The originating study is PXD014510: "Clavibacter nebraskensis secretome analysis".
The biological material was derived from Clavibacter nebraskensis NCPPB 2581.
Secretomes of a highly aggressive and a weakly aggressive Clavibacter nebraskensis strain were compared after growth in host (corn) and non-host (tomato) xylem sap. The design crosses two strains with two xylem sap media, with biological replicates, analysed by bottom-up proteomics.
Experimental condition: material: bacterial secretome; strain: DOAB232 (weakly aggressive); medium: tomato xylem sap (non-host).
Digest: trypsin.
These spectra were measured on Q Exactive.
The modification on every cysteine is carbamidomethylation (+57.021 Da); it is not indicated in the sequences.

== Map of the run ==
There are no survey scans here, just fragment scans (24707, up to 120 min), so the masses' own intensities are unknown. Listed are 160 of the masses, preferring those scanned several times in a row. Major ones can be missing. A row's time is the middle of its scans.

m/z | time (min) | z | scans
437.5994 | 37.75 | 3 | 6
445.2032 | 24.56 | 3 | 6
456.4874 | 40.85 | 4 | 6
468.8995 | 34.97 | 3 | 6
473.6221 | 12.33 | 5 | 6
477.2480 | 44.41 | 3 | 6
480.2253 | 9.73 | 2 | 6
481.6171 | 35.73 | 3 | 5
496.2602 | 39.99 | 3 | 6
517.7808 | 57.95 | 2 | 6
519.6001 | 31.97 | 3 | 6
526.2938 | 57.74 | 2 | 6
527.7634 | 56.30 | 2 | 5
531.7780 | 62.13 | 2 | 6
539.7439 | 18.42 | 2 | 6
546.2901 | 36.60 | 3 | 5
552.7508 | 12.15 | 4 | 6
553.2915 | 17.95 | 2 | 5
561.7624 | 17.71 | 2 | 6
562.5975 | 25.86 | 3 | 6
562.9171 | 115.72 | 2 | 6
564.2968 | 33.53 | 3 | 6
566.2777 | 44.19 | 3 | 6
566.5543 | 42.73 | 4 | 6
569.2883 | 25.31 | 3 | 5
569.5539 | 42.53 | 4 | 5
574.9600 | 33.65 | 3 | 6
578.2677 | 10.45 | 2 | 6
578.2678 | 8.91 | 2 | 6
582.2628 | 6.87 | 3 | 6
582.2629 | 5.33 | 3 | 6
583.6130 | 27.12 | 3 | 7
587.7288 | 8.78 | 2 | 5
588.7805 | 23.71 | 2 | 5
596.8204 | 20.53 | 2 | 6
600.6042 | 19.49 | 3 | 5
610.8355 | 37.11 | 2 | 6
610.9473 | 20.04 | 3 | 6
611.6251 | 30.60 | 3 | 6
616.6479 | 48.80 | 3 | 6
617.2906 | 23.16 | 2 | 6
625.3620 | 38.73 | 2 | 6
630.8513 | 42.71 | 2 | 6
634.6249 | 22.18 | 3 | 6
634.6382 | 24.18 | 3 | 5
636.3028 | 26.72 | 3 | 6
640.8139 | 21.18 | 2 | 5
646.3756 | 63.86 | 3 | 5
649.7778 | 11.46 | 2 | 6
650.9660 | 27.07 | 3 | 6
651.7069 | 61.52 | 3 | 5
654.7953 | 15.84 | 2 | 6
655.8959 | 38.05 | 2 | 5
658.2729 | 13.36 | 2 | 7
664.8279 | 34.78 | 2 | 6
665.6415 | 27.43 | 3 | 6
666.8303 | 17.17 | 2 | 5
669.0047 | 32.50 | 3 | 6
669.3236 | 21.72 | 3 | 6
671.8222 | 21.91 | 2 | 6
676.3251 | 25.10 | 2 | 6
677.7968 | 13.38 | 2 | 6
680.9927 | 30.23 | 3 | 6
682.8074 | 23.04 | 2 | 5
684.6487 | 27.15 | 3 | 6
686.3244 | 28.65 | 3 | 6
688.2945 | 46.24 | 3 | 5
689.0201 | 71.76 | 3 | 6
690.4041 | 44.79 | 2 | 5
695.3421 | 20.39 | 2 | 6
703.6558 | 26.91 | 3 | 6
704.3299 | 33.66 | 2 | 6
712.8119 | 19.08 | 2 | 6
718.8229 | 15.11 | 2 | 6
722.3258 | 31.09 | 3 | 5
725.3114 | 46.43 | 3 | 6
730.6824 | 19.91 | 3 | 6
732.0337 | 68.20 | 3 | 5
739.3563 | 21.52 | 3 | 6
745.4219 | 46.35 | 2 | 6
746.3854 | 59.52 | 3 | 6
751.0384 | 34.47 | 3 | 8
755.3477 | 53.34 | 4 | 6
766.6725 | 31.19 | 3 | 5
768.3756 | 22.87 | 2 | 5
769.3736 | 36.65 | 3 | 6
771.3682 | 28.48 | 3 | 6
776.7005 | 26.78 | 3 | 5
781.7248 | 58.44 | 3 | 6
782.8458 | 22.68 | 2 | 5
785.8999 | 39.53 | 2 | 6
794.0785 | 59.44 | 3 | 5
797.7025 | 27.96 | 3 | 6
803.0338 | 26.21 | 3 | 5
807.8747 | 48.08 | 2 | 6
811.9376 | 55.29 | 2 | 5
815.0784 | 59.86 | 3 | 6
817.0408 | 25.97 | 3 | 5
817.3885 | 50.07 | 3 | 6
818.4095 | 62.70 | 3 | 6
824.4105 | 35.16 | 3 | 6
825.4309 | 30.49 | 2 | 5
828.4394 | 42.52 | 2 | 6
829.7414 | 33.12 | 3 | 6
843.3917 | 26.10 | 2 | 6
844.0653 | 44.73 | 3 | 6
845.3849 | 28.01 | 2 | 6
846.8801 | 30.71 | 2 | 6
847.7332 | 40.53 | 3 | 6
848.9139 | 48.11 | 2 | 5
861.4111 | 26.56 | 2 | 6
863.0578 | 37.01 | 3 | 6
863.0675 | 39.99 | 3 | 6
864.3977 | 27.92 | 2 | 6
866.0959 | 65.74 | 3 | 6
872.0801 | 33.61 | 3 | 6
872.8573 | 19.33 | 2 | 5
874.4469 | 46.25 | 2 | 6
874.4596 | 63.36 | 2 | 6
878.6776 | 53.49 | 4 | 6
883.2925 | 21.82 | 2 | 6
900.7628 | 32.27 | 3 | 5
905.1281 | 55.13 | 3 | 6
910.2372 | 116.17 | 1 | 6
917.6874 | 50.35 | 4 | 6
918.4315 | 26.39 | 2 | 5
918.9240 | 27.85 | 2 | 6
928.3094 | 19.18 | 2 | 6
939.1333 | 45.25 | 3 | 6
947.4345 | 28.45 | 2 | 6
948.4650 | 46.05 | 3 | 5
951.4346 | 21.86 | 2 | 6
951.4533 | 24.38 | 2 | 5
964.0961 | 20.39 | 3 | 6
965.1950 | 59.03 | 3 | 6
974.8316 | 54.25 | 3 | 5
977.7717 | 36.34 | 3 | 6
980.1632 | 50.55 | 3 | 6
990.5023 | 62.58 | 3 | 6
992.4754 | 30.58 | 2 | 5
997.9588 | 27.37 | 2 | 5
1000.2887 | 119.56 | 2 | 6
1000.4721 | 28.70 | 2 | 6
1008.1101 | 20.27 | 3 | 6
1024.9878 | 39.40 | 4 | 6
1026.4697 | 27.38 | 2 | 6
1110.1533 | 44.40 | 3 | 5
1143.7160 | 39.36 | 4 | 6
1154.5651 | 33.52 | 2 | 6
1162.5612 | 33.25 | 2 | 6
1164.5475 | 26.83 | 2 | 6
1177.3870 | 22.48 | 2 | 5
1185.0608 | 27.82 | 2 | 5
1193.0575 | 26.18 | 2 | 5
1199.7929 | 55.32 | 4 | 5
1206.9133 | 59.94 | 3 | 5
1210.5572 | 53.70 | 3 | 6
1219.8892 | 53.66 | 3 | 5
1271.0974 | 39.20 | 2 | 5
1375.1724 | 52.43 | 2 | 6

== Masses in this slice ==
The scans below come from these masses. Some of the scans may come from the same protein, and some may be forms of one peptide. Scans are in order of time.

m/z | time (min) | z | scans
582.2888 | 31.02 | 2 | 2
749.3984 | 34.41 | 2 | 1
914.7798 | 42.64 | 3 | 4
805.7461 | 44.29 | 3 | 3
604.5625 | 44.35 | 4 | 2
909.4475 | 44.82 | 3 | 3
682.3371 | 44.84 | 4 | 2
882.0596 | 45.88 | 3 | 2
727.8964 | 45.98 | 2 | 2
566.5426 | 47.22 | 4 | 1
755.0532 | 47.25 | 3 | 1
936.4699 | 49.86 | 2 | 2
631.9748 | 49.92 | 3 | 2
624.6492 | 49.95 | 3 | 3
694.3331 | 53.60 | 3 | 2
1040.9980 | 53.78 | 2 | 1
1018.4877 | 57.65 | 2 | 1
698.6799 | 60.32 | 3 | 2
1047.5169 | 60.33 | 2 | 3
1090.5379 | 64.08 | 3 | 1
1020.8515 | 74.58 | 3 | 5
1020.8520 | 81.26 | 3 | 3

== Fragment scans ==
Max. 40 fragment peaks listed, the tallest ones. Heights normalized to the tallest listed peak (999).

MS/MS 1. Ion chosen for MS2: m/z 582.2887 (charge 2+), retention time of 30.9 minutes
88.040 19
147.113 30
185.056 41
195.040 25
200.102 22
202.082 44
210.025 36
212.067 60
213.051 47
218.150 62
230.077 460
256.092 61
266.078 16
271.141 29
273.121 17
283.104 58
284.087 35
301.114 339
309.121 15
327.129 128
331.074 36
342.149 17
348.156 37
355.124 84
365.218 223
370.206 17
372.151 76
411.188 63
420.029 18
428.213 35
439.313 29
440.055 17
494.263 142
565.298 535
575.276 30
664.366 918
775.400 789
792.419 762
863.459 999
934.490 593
Best candidate: DNAAQVAEFAK (prob. 99%)
What each peak is:
y8	863.459
y6	664.366
y7-NH3	775.400
y7	792.419
y9	934.490
y5	565.298
b2	230.077
b3	301.114
y3	365.218
y4	494.263
b4-NH3	355.124
b4	372.151
y2	218.150
b2-H2O	212.067
b3-H2O	283.104
b2-NH3	213.051
a2	202.082
AEF internal	348.156
b3-NH3	284.087
QVAE internal	428.213
y1	147.113
AAQ internal	271.141
AQ internal	200.102
a1	88.040
a3	273.121
AAQV internal	370.206

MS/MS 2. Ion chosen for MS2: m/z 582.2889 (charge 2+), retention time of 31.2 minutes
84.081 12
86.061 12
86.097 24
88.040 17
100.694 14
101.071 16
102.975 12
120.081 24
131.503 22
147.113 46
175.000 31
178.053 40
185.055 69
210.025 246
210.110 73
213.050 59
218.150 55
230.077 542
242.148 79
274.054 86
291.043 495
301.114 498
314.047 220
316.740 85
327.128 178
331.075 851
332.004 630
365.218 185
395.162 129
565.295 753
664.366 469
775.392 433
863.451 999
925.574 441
Same precursor as scan 1 and at about the same time. Recurring here: scan 1's b2, b3, y1, y2, y3, y5 and y6.
Best candidate: DNAAQVAEFAK (prob. 99%)
What each peak is:
y5	565.295
b2	230.077
b3	301.114
y6	664.366
y7-NH3	775.392
y3	365.218
b2-NH3	213.050
y2	218.150
y1	147.113
imm F	120.081
a1	88.040
imm Q	101.071
imm K-NH3	84.081

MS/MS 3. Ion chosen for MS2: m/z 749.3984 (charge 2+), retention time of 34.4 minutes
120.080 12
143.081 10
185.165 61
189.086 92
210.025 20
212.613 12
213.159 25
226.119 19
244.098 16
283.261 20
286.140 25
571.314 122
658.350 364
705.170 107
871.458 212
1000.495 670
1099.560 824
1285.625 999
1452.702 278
Best candidate: IVGEVENVSPGIER (prob. 90%)
What each peak is:
y12	1285.625
y10	1099.560
y9	1000.495
y6	658.350
y8	871.458
y5	571.314
a2	185.165
b2	213.159

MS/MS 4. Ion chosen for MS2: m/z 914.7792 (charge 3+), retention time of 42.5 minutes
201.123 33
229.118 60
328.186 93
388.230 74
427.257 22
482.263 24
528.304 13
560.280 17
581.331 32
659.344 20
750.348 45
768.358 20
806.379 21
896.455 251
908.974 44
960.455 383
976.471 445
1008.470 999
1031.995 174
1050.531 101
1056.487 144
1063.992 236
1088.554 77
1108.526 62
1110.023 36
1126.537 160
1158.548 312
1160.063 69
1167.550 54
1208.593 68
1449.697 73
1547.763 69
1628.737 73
Best candidate: DLVVTAQPGSYYTVCKPGM[+15.9949]VGDGVGR (prob. 90%)
What each peak is:
y19++	1008.470
y19-CH4SO++	976.471
y10	960.455
y22++	1158.548
y10-CH4SO	896.455
y20-NH3++	1063.992
y22-CH4SO++	1126.537
b3	328.186
y11	1088.554
y4	388.230
y15-CH4SO	1547.763
b2	229.118
a2	201.123
b6-H2O	581.331
b4	427.257
y8	806.379
y7	659.344
y6	560.280
b5	528.304

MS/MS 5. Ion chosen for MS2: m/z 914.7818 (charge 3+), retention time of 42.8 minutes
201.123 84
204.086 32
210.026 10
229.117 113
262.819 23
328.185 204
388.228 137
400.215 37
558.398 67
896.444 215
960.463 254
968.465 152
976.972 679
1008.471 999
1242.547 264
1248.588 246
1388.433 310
Same precursor as scan 4 and at about the same time. Shared peaks include scan 4's b2, b3, y4, y10 and y19++.
Best candidate: DLVVTAQPGSYYTVCKPGM[+15.9949]VGDGVGR (prob. 60%)
What each peak is:
y19++	1008.471
y10	960.463
y12	1248.588
b3	328.185
y4	388.228
b2	229.117
a2	201.123

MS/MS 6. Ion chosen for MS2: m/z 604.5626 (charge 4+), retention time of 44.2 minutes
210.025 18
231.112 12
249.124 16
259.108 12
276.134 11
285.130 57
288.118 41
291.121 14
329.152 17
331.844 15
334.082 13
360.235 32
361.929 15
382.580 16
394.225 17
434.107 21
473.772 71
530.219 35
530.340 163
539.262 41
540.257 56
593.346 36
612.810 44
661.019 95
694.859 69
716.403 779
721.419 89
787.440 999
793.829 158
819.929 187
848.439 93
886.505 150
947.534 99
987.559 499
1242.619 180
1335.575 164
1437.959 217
Best candidate: SAEFGALTHIGQSETVAGEAVGKR (prob. 90%)
What each peak is:
y8	787.440
y7	716.403
y10	987.559
y16++	819.929
y5	530.340
y9	886.505
y20+++	661.019
y14++	694.859
b3	288.118
y3	360.235
y8++	394.225
FGA internal	276.134

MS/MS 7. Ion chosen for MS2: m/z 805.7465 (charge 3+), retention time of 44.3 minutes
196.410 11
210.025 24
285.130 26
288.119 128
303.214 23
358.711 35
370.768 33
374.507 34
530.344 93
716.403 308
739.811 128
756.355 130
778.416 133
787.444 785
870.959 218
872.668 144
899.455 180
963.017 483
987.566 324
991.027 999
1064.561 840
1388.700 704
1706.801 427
Same neutral mass as scan 6, in a different charge state and at about the same time. Shared peaks include scan 6's b3, y5, y7, y8 and y10.
Best candidate: SAEFGALTHIGQSETVAGEAVGKR (prob. 90%)
What each peak is:
y20++	991.027
y21++	1064.561
y8	787.444
y14	1388.700
y10	987.566
y7	716.403
b15-H2O++	756.355
b3	288.119
y5	530.344
y7++	358.711
y2	303.214

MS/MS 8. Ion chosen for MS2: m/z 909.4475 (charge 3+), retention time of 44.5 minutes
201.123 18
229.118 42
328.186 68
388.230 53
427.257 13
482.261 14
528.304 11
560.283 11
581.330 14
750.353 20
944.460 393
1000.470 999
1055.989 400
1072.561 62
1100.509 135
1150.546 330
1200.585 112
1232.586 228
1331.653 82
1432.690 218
Relative to scan 4, the neutral mass is about 16.00 Da lighter. The peaks in common include that scan's b2, b3, b4, b5, y4 and y6. Shifted by that mass, divided by the ion's charge: scan 4's y10 to 944.460, y11 to 1072.561, y19++ to 1000.470, y22++ to 1150.546.
Best candidate: DLVVTAQPGSYYTVCKPGMVGDGVGR (prob. 90%)
What each peak is:
y19++	1000.470
y20-NH3++	1055.989
y10	944.460
y22++	1150.546
y12	1232.586
y14	1432.690
y13	1331.653
b3	328.186
y11	1072.561
y4	388.230
b2	229.118
a2	201.123
b6-H2O	581.330
b4	427.257
y6	560.283
b5	528.304

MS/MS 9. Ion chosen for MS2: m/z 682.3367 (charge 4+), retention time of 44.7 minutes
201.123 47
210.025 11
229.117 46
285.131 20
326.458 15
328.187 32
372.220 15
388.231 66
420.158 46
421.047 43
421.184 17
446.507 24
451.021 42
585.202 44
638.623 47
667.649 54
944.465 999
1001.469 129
Same neutral mass as scan 8, in a different charge state and at about the same time. Shared peaks include that scan's b2, b3, y4 and y10.
Best candidate: DLVVTAQPGSYYTVCKPGMVGDGVGR (prob. 60%)
What each peak is:
y10	944.465
y4	388.231
a2	201.123
b2	229.117
b3	328.187

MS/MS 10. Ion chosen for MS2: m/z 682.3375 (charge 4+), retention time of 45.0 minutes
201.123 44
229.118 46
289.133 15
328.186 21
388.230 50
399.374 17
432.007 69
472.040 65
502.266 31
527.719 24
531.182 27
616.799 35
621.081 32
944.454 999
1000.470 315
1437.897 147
Same neutral mass as scan 8, at another charge and at about the same time. Recurring here: that scan's b2, b3, y4, y10 and y19++.
Best candidate: DLVVTAQPGSYYTVCKPGMVGDGVGR (prob. 60%)
What each peak is:
y10	944.454
y19++	1000.470
y4	388.230
b2	229.118
a2	201.123
y12++	616.799
b3	328.186
CK internal	289.133

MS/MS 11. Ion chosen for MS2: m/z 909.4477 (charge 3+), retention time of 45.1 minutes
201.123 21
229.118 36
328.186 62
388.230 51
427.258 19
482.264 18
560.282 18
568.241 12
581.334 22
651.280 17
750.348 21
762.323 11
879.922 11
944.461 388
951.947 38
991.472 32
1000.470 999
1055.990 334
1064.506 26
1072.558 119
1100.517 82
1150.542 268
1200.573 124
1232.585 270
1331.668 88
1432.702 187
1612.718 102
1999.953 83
The same precursor as scan 8. Recurring here: that scan's y6, y10, y11, y12, y13, y14, y19++ and y22++.
Best candidate: DLVVTAQPGSYYTVCKPGMVGDGVGR (prob. 99%)
What each peak is:
y19++	1000.470
y10	944.461
y20-NH3++	1055.990
y12	1232.585
y22++	1150.542
y14	1432.702
y11	1072.558
y13	1331.668
y19	1999.953
b3	328.186
y4	388.230
y18++	951.947
b2	229.118
y19-H2O++	991.472
y20++	1064.506
b6-H2O	581.334
a2	201.123
b4	427.258
y6	560.282
PGSYY internal	568.241
y16++	879.922

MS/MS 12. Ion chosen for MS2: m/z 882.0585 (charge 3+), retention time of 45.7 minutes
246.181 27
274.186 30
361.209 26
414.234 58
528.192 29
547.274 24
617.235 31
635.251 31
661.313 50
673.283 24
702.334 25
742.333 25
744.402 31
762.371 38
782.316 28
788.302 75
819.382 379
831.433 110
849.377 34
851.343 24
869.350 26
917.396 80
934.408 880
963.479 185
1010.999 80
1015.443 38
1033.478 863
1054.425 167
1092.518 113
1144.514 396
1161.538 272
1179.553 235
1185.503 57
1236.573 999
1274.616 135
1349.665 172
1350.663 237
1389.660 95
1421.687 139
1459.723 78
Best candidate: CSSAASAFSGQMANLQVDGTNDADVK (prob. 99%)
What each peak is:
y9	934.408
y10	1033.478
y11-NH3	1144.514
y8	819.382
y11	1161.538
b11	1054.425
y12	1274.616
y9-NH3	917.396
y14	1459.723
y4-H2O	414.234
y6	661.313
y7	762.371
b7	635.251
b7-H2O	617.235
b8	782.316
y2	246.181
y3	361.209
b9	869.350
y5	547.274
b9-H2O	851.343

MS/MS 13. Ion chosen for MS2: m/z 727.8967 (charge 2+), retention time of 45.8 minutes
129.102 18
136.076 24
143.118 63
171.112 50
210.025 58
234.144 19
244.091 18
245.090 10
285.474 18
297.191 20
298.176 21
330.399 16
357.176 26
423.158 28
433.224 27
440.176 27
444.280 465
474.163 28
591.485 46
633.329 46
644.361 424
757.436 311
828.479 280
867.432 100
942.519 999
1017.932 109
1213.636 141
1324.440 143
Best candidate: GLADGVNALAEPLSK (prob. 99%)
What each peak is:
y9	942.519
y4	444.280
y6	644.361
y7	757.436
y8	828.479
y12	1213.636
a2	143.118
b2	171.112
b4	357.176
PLS internal	298.176
y2	234.144
ADG internal	244.091
y1-H2O	129.102

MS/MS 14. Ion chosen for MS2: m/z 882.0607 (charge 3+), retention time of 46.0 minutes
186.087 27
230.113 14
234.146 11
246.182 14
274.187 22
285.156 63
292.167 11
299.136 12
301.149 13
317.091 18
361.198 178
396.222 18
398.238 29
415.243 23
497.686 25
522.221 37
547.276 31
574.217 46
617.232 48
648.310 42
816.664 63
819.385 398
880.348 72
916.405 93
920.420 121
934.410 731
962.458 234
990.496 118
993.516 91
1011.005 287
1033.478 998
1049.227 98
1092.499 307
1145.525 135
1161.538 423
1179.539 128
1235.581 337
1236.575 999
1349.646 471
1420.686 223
Same precursor as scan 12 and at about the same time. The peaks in common include that scan's y2, y5, y8, y9, y10 and y11.
Best candidate: CSSAASAFSGQMANLQVDGTNDADVK (prob. 60%)
What each peak is:
y10	1033.478
y9	934.410
y11	1161.538
y8	819.385
y9-H2O	916.405
b7-H2O	617.232
y5	547.276
b3-H2O	317.091
y2	246.182
SAA internal	230.113
AASA internal	301.149

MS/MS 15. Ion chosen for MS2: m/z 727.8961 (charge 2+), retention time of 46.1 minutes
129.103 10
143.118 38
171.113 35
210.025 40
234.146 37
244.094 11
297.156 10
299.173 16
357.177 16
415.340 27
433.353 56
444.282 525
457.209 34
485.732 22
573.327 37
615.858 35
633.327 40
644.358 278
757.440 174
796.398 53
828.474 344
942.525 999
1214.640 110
Same precursor as scan 13 and at about the same time. Shared peaks include scan 13's b2, b4, y2, y4, y6, y7, y8 and y9.
Best candidate: GLADGVNALAEPLSK (prob. 99%)
What each peak is:
y9	942.525
y4	444.282
y8	828.474
y6	644.358
y7	757.440
a2	143.118
y2	234.146
y5	573.327
b2	171.113
b4	357.177
NAL internal	299.173
ADG internal	244.094
y1-H2O	129.103

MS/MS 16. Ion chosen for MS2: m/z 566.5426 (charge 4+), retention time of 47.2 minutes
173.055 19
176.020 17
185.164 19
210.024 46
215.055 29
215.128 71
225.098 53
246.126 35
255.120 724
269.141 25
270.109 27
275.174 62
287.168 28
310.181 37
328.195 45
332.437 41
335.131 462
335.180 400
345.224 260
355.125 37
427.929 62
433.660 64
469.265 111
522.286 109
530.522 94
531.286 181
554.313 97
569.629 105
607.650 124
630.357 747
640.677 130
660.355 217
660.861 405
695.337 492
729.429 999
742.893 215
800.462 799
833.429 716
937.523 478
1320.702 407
Best candidate: GDATVLSHYPDGIHAVVADGLR (prob. 90%)
What each peak is:
y7	729.429
y8	800.462
y6	630.357
y9	937.523
y3	345.224
y13++	660.355
y5	531.286
y9++	469.265
y16+++	569.629
y11++	554.313
SH internal	225.098
y3-NH3	328.195
PDG internal	270.109
b2	173.055

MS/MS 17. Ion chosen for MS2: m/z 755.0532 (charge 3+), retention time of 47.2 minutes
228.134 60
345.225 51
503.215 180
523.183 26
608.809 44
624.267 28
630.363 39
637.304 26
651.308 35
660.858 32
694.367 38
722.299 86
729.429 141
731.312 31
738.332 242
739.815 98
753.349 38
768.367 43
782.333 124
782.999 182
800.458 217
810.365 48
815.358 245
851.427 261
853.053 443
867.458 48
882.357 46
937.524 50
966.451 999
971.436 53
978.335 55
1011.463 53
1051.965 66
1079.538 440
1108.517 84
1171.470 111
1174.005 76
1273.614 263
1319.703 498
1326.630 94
Same neutral mass as scan 16, at another charge and at about the same time. Recurring here: scan 16's y3, y6, y7, y8 and y9.
Best candidate: GDATVLSHYPDGIHAVVADGLR (prob. 90%)
What each peak is:
y13	1319.703
y8	800.458
y7	729.429
b13	1326.630
y3	345.225
y9	937.524
y6	630.363

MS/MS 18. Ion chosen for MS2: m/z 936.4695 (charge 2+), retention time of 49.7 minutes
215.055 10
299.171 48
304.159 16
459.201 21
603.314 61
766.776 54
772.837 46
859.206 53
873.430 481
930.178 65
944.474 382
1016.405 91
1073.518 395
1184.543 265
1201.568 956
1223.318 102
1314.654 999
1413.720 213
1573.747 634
Best candidate: NALCVIQEAGNVGLEER (prob. 99%)
What each peak is:
y12	1314.654
y11	1201.568
y14	1573.747
y8	873.430
y10	1073.518
y9	944.474
y11-NH3	1184.543
y13	1413.720
y5	603.314
b3	299.171
b4	459.201
y2	304.159

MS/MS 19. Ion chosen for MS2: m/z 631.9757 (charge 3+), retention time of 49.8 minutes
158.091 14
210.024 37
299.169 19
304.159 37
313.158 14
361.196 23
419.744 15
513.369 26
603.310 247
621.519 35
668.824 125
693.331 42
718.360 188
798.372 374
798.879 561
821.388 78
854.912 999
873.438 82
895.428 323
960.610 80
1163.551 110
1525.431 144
Best candidate: none found

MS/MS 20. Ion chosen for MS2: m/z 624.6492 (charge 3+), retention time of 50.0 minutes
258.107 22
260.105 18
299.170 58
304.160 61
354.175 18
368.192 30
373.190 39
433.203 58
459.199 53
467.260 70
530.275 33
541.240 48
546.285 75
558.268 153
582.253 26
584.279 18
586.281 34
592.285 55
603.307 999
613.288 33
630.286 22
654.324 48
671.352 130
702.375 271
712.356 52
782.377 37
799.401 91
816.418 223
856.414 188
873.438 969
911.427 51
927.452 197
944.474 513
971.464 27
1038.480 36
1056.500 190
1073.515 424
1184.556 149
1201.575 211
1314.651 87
Same neutral mass as scan 18, at another charge and at about the same time. The peaks in common include that scan's b4, y2, y5, y8, y9, y10, y11 and y12.
Best candidate: NALCVIQEAGNVGLEER (prob. 99%)
What each peak is:
y5	603.307
y8	873.438
y9	944.474
y10	1073.515
y6	702.375
y7	816.418
y11	1201.575
y9-NH3	927.452
b10	1056.500
y8-NH3	856.414
b5	558.268
y11-NH3	1184.556
b6	671.352
b7	799.401
y12	1314.651
y4	546.285
y2	304.160
y3	433.203
b3	299.170
y11-H2O++	592.285
b4	459.199
b8-NH3	911.427
b5-NH3	541.240
b6-NH3	654.324
LCV internal	373.190
b7-NH3	782.377
y5-NH3	586.281
a5	530.275
QE internal	258.107
CV internal	260.105

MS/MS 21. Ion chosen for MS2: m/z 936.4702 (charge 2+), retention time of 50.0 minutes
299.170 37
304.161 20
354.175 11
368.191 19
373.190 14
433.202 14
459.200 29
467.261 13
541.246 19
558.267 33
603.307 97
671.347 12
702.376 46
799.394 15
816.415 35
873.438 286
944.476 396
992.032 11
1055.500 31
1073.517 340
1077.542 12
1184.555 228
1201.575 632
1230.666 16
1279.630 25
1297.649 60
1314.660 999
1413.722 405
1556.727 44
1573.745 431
The same neutral mass as scan 20, in a different charge state and at about the same time. Shared peaks include scan 20's y5, y6, y7, y8, y9, y10, y11 and y12.
Best candidate: NALCVIQEAGNVGLEER (prob. 99%)
What each peak is:
y12	1314.660
y11	1201.575
y14	1573.745
y13	1413.722
y9	944.476
y10	1073.517
y8	873.438
y11-NH3	1184.555
y5	603.307
y6	702.376
y14-NH3	1556.727
b3	299.170
y7	816.415
b5	558.267
y10-H2O	1055.500
b4	459.200
y2	304.161
b5-NH3	541.246
y7-NH3	799.394
y3	433.202
LCV internal	373.190
b6	671.347

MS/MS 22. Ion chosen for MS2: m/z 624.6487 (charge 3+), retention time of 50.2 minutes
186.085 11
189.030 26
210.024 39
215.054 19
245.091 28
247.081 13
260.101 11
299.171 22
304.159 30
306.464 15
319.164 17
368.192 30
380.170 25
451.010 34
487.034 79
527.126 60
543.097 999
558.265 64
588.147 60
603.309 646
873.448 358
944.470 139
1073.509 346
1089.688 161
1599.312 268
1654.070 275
The same neutral mass as scan 18, in a different charge state and at about the same time. The peaks in common include that scan's b3, y2, y5, y8, y9 and y10.
Best candidate: NALCVIQEAGNVGLEER (prob. 99%)
What each peak is:
y5	603.309
y8	873.448
y10	1073.509
y9	944.470
b5	558.265
y2	304.159
b3	299.171
b2	186.085

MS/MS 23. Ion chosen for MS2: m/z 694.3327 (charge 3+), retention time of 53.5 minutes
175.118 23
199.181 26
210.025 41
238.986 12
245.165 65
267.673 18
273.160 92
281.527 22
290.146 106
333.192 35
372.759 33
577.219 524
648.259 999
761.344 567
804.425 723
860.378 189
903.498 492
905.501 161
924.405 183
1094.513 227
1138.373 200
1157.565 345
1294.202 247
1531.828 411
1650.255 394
Best candidate: LLPATQEFADAYLAGDDDR (prob. 90%)
What each peak is:
y6	648.259
y7	761.344
y5	577.219
y8	924.405
y2	290.146
a2	199.181
y1	175.118

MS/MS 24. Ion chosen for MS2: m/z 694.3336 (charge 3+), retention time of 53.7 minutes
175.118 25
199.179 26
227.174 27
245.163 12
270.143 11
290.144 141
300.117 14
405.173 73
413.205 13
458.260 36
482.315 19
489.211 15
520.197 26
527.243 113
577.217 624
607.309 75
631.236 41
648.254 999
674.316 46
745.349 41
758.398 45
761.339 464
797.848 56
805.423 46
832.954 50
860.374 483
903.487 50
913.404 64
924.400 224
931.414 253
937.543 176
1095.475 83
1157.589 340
The same precursor as scan 23 and at about the same time. Shared peaks include that scan's y1, y2, y5, y6, y7 and y8.
Best candidate: LLPATQEFADAYLAGDDDR (prob. 99%)
What each peak is:
y6	648.254
y5	577.217
y7	761.339
y8	924.400
y2	290.144
PATQE internal	527.243
y3	405.173
b2	227.174
y4	520.197
a2	199.179
y1	175.118
PAT internal	270.143

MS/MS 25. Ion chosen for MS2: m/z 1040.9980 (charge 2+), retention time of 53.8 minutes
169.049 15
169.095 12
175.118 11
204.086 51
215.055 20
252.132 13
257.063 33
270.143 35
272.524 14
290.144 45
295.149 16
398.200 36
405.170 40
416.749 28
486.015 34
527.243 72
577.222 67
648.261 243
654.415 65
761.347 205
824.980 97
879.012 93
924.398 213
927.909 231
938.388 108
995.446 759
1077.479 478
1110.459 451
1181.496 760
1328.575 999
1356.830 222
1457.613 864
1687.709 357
The same neutral mass as scan 24, at another charge and at about the same time. Recurring here: scan 24's y1, y2, y3, y5, y6, y7 and y8.
Best candidate: LLPATQEFADAYLAGDDDR (prob. 99%)
What each peak is:
y12	1328.575
y13	1457.613
y11	1181.496
y9	995.446
y10	1110.459
y6	648.261
y17++	927.909
y8	924.398
y7	761.347
PATQE internal	527.243
y5	577.222
y2	290.144
y3	405.170
PATQ internal	398.200
PAT internal	270.143
PAT-H2O internal	252.132
PA internal	169.095
y1	175.118

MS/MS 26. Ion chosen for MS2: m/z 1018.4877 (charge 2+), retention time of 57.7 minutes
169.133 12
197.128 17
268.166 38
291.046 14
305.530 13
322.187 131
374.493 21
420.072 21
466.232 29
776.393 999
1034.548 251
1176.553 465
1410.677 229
Best candidate: VEPVAESFGDLDPEIDFR picked at isotope +1 (prob. 60%)
What each peak is:
y6	776.393
y10	1176.553
y12	1410.677
y2	322.187
PVA internal	268.166
PV internal	197.128
PV-CO internal	169.133

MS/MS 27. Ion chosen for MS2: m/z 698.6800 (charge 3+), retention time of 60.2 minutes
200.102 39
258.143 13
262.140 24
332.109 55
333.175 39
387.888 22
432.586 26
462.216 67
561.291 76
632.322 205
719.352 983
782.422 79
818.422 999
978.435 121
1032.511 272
Best candidate: AQIGTFDLSEDVVSAVEADK (prob. 90%)
What each peak is:
y8	818.422
y7	719.352
y10	1032.511
y6	632.322
y5	561.291
y4	462.216
SED internal	332.109
b2	200.102
y3	333.175
y2	262.140
VSA internal	258.143

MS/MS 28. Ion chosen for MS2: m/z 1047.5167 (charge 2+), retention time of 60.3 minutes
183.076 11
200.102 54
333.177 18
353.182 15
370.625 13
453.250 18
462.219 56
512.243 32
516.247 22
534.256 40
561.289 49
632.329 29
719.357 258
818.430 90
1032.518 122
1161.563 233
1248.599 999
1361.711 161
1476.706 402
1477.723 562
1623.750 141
The same neutral mass as scan 27, at another charge and at about the same time. Shared peaks include scan 27's b2, y3, y4, y5, y6, y7, y8 and y10.
Best candidate: AQIGTFDLSEDVVSAVEADK (prob. 99%)
What each peak is:
y12	1248.599
y14	1476.706
y7	719.357
y11	1161.563
y10	1032.518
y8	818.430
y4	462.219
b2	200.102
y5	561.289
y6	632.329
b5-H2O	453.250
y3	333.177
b4-NH3	353.182
b2-NH3	183.076

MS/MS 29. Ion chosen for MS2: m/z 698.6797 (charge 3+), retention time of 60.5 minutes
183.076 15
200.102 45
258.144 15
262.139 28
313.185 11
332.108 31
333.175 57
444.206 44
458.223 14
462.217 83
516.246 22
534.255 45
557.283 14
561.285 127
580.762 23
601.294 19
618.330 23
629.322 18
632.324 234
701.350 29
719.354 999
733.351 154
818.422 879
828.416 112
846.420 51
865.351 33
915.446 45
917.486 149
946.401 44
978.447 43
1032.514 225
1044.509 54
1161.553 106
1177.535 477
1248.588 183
The same precursor as scan 27 and at about the same time. The peaks in common include that scan's y2, y3, y4, y5, y6, y7, y8 and y10.
Best candidate: AQIGTFDLSEDVVSAVEADK (prob. 99%)
What each peak is:
y7	719.354
y8	818.422
b11	1177.535
y6	632.324
y10	1032.514
y12	1248.588
b7	733.351
y9	917.486
y5	561.285
b8-H2O	828.416
y11	1161.553
y4	462.217
y3	333.175
b2	200.102
b9-H2O	915.446
y4-H2O	444.206
SED internal	332.108
y2	262.139
b6-NH3	601.294
b2-NH3	183.076
VSA internal	258.144
b3	313.185

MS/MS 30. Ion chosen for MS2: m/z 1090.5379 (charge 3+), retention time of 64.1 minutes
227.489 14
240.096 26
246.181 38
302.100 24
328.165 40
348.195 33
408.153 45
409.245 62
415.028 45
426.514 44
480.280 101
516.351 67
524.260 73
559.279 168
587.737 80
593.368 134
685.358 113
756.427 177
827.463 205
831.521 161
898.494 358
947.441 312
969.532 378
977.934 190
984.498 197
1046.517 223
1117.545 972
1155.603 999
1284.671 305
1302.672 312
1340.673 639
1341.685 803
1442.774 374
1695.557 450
Best candidate: TPFTVTGDQVALAGDAEQQGQDAAAAYLAYVK (prob. 90%)
What each peak is:
y11	1155.603
b11	1117.545
b14-NH3	1341.685
y13	1340.673
y9	969.532
y8	898.494
b9	947.441
b10	1046.517
y7	827.463
y6	756.427
y5	593.368
y4	480.280
y3	409.245
b3-H2O	328.165
y2	246.181

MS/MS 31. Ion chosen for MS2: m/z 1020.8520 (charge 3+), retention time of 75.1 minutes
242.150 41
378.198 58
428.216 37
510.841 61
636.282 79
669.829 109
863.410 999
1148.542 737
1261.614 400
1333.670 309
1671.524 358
Best candidate: LQADPSIDGVLTLGGQYAIDAVGAVEESGSK (prob. 60%)
What each peak is:
y9	863.410
y12	1148.542
y6	636.282
y4	378.198
b2	242.150
b4	428.216

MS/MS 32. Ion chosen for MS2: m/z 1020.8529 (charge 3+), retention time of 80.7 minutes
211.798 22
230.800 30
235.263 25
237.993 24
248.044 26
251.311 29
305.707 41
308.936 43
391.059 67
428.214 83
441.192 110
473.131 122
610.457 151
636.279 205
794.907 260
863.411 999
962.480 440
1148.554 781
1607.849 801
Best candidate: LQADPSIDGVLTLGGQYAIDAVGAVEESGSK (prob. 60%)
What each peak is:
y9	863.411
y12	1148.554
y10	962.480
y6	636.279
b4	428.214

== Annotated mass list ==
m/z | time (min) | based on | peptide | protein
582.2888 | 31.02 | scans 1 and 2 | DNAAQVAEFAK | Sugar ABC transporter, substrate-binding protein (A0AAI9EIB1)
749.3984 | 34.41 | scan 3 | IVGEVENVSPGIER | Conserved secreted lipoprotein (A0AAI8ZJG6)
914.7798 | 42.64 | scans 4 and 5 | DLVVTAQPGSYYTVCKPGM[+15.9949]VGDGVGR | Conserved secreted lipoprotein (A0AAI8ZJG6)
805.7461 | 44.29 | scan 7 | SAEFGALTHIGQSETVAGEAVGKR | Sugar ABC transporter, substrate-binding protein (A0AAI9EIB1)
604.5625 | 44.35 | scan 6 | SAEFGALTHIGQSETVAGEAVGKR | Sugar ABC transporter, substrate-binding protein (A0AAI9EIB1)
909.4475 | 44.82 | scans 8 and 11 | DLVVTAQPGSYYTVCKPGMVGDGVGR | Conserved secreted lipoprotein (A0AAI8ZJG6)
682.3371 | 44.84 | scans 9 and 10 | DLVVTAQPGSYYTVCKPGMVGDGVGR (uncertain) | Conserved secreted lipoprotein (A0AAI8ZJG6), if the peptide is right
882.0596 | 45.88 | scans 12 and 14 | CSSAASAFSGQMANLQVDGTNDADVK | Sugar ABC transporter, substrate-binding protein (A0AAI9EIB1)
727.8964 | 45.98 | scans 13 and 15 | GLADGVNALAEPLSK | Conserved secreted lipoprotein (A0AAI8ZJG6)
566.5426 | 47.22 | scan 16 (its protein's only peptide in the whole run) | GDATVLSHYPDGIHAVVADGLR | ThuA-like domain-containing protein (A0AAI8ZK78) (rests on one peptide)
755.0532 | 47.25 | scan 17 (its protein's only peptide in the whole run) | GDATVLSHYPDGIHAVVADGLR | ThuA-like domain-containing protein (A0AAI8ZK78) (rests on one peptide)
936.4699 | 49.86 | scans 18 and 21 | NALCVIQEAGNVGLEER | Sugar ABC transporter, substrate-binding protein (A0AAI9EIB1)
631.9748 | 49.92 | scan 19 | unknown | -
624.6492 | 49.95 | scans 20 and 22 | NALCVIQEAGNVGLEER | Sugar ABC transporter, substrate-binding protein (A0AAI9EIB1)
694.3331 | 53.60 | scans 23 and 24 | LLPATQEFADAYLAGDDDR | Conserved secreted lipoprotein (A0AAI8ZJG6)
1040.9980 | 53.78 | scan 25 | LLPATQEFADAYLAGDDDR | Conserved secreted lipoprotein (A0AAI8ZJG6)
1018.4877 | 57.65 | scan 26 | VEPVAESFGDLDPEIDFR picked at isotope +1 (uncertain) | Conserved secreted lipoprotein (A0AAI8ZJG6), if the peptide is right
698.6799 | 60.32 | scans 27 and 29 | AQIGTFDLSEDVVSAVEADK | Sugar ABC transporter, substrate-binding protein (A0AAI9EIB1)
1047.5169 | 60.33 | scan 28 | AQIGTFDLSEDVVSAVEADK | Sugar ABC transporter, substrate-binding protein (A0AAI9EIB1)
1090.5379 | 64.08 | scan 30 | TPFTVTGDQVALAGDAEQQGQDAAAAYLAYVK | Conserved secreted lipoprotein (A0AAI8ZJG6)
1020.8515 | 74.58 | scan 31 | LQADPSIDGVLTLGGQYAIDAVGAVEESGSK (uncertain) | Sugar ABC transporter, substrate-binding protein (A0AAI9EIB1), if the peptide is right
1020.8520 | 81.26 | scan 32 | LQADPSIDGVLTLGGQYAIDAVGAVEESGSK (uncertain) | Sugar ABC transporter, substrate-binding protein (A0AAI9EIB1), if the peptide is right

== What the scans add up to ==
- Scans 1, 2, 6, 7, 12, 18, 20, 21, 22, 27, 28 and 29: 5 peptides of Sugar ABC transporter, substrate-binding protein (CMN_00748, A0AAI9EIB1). These scans cover residues 135-158, 166-208, 246-265 and 311-321 of its 325 residues. Scans 14, 31 and 32 may belong here too.
- Scans 3, 4, 8, 11, 13, 15, 23, 24, 25 and 30: 5 peptides of Conserved secreted lipoprotein (CMN_02144, A0AAI8ZJG6). These scans cover residues 90-161, 167-185 and 382-396 of its 403 residues. Scans 5, 9, 10 and 26 may belong here too.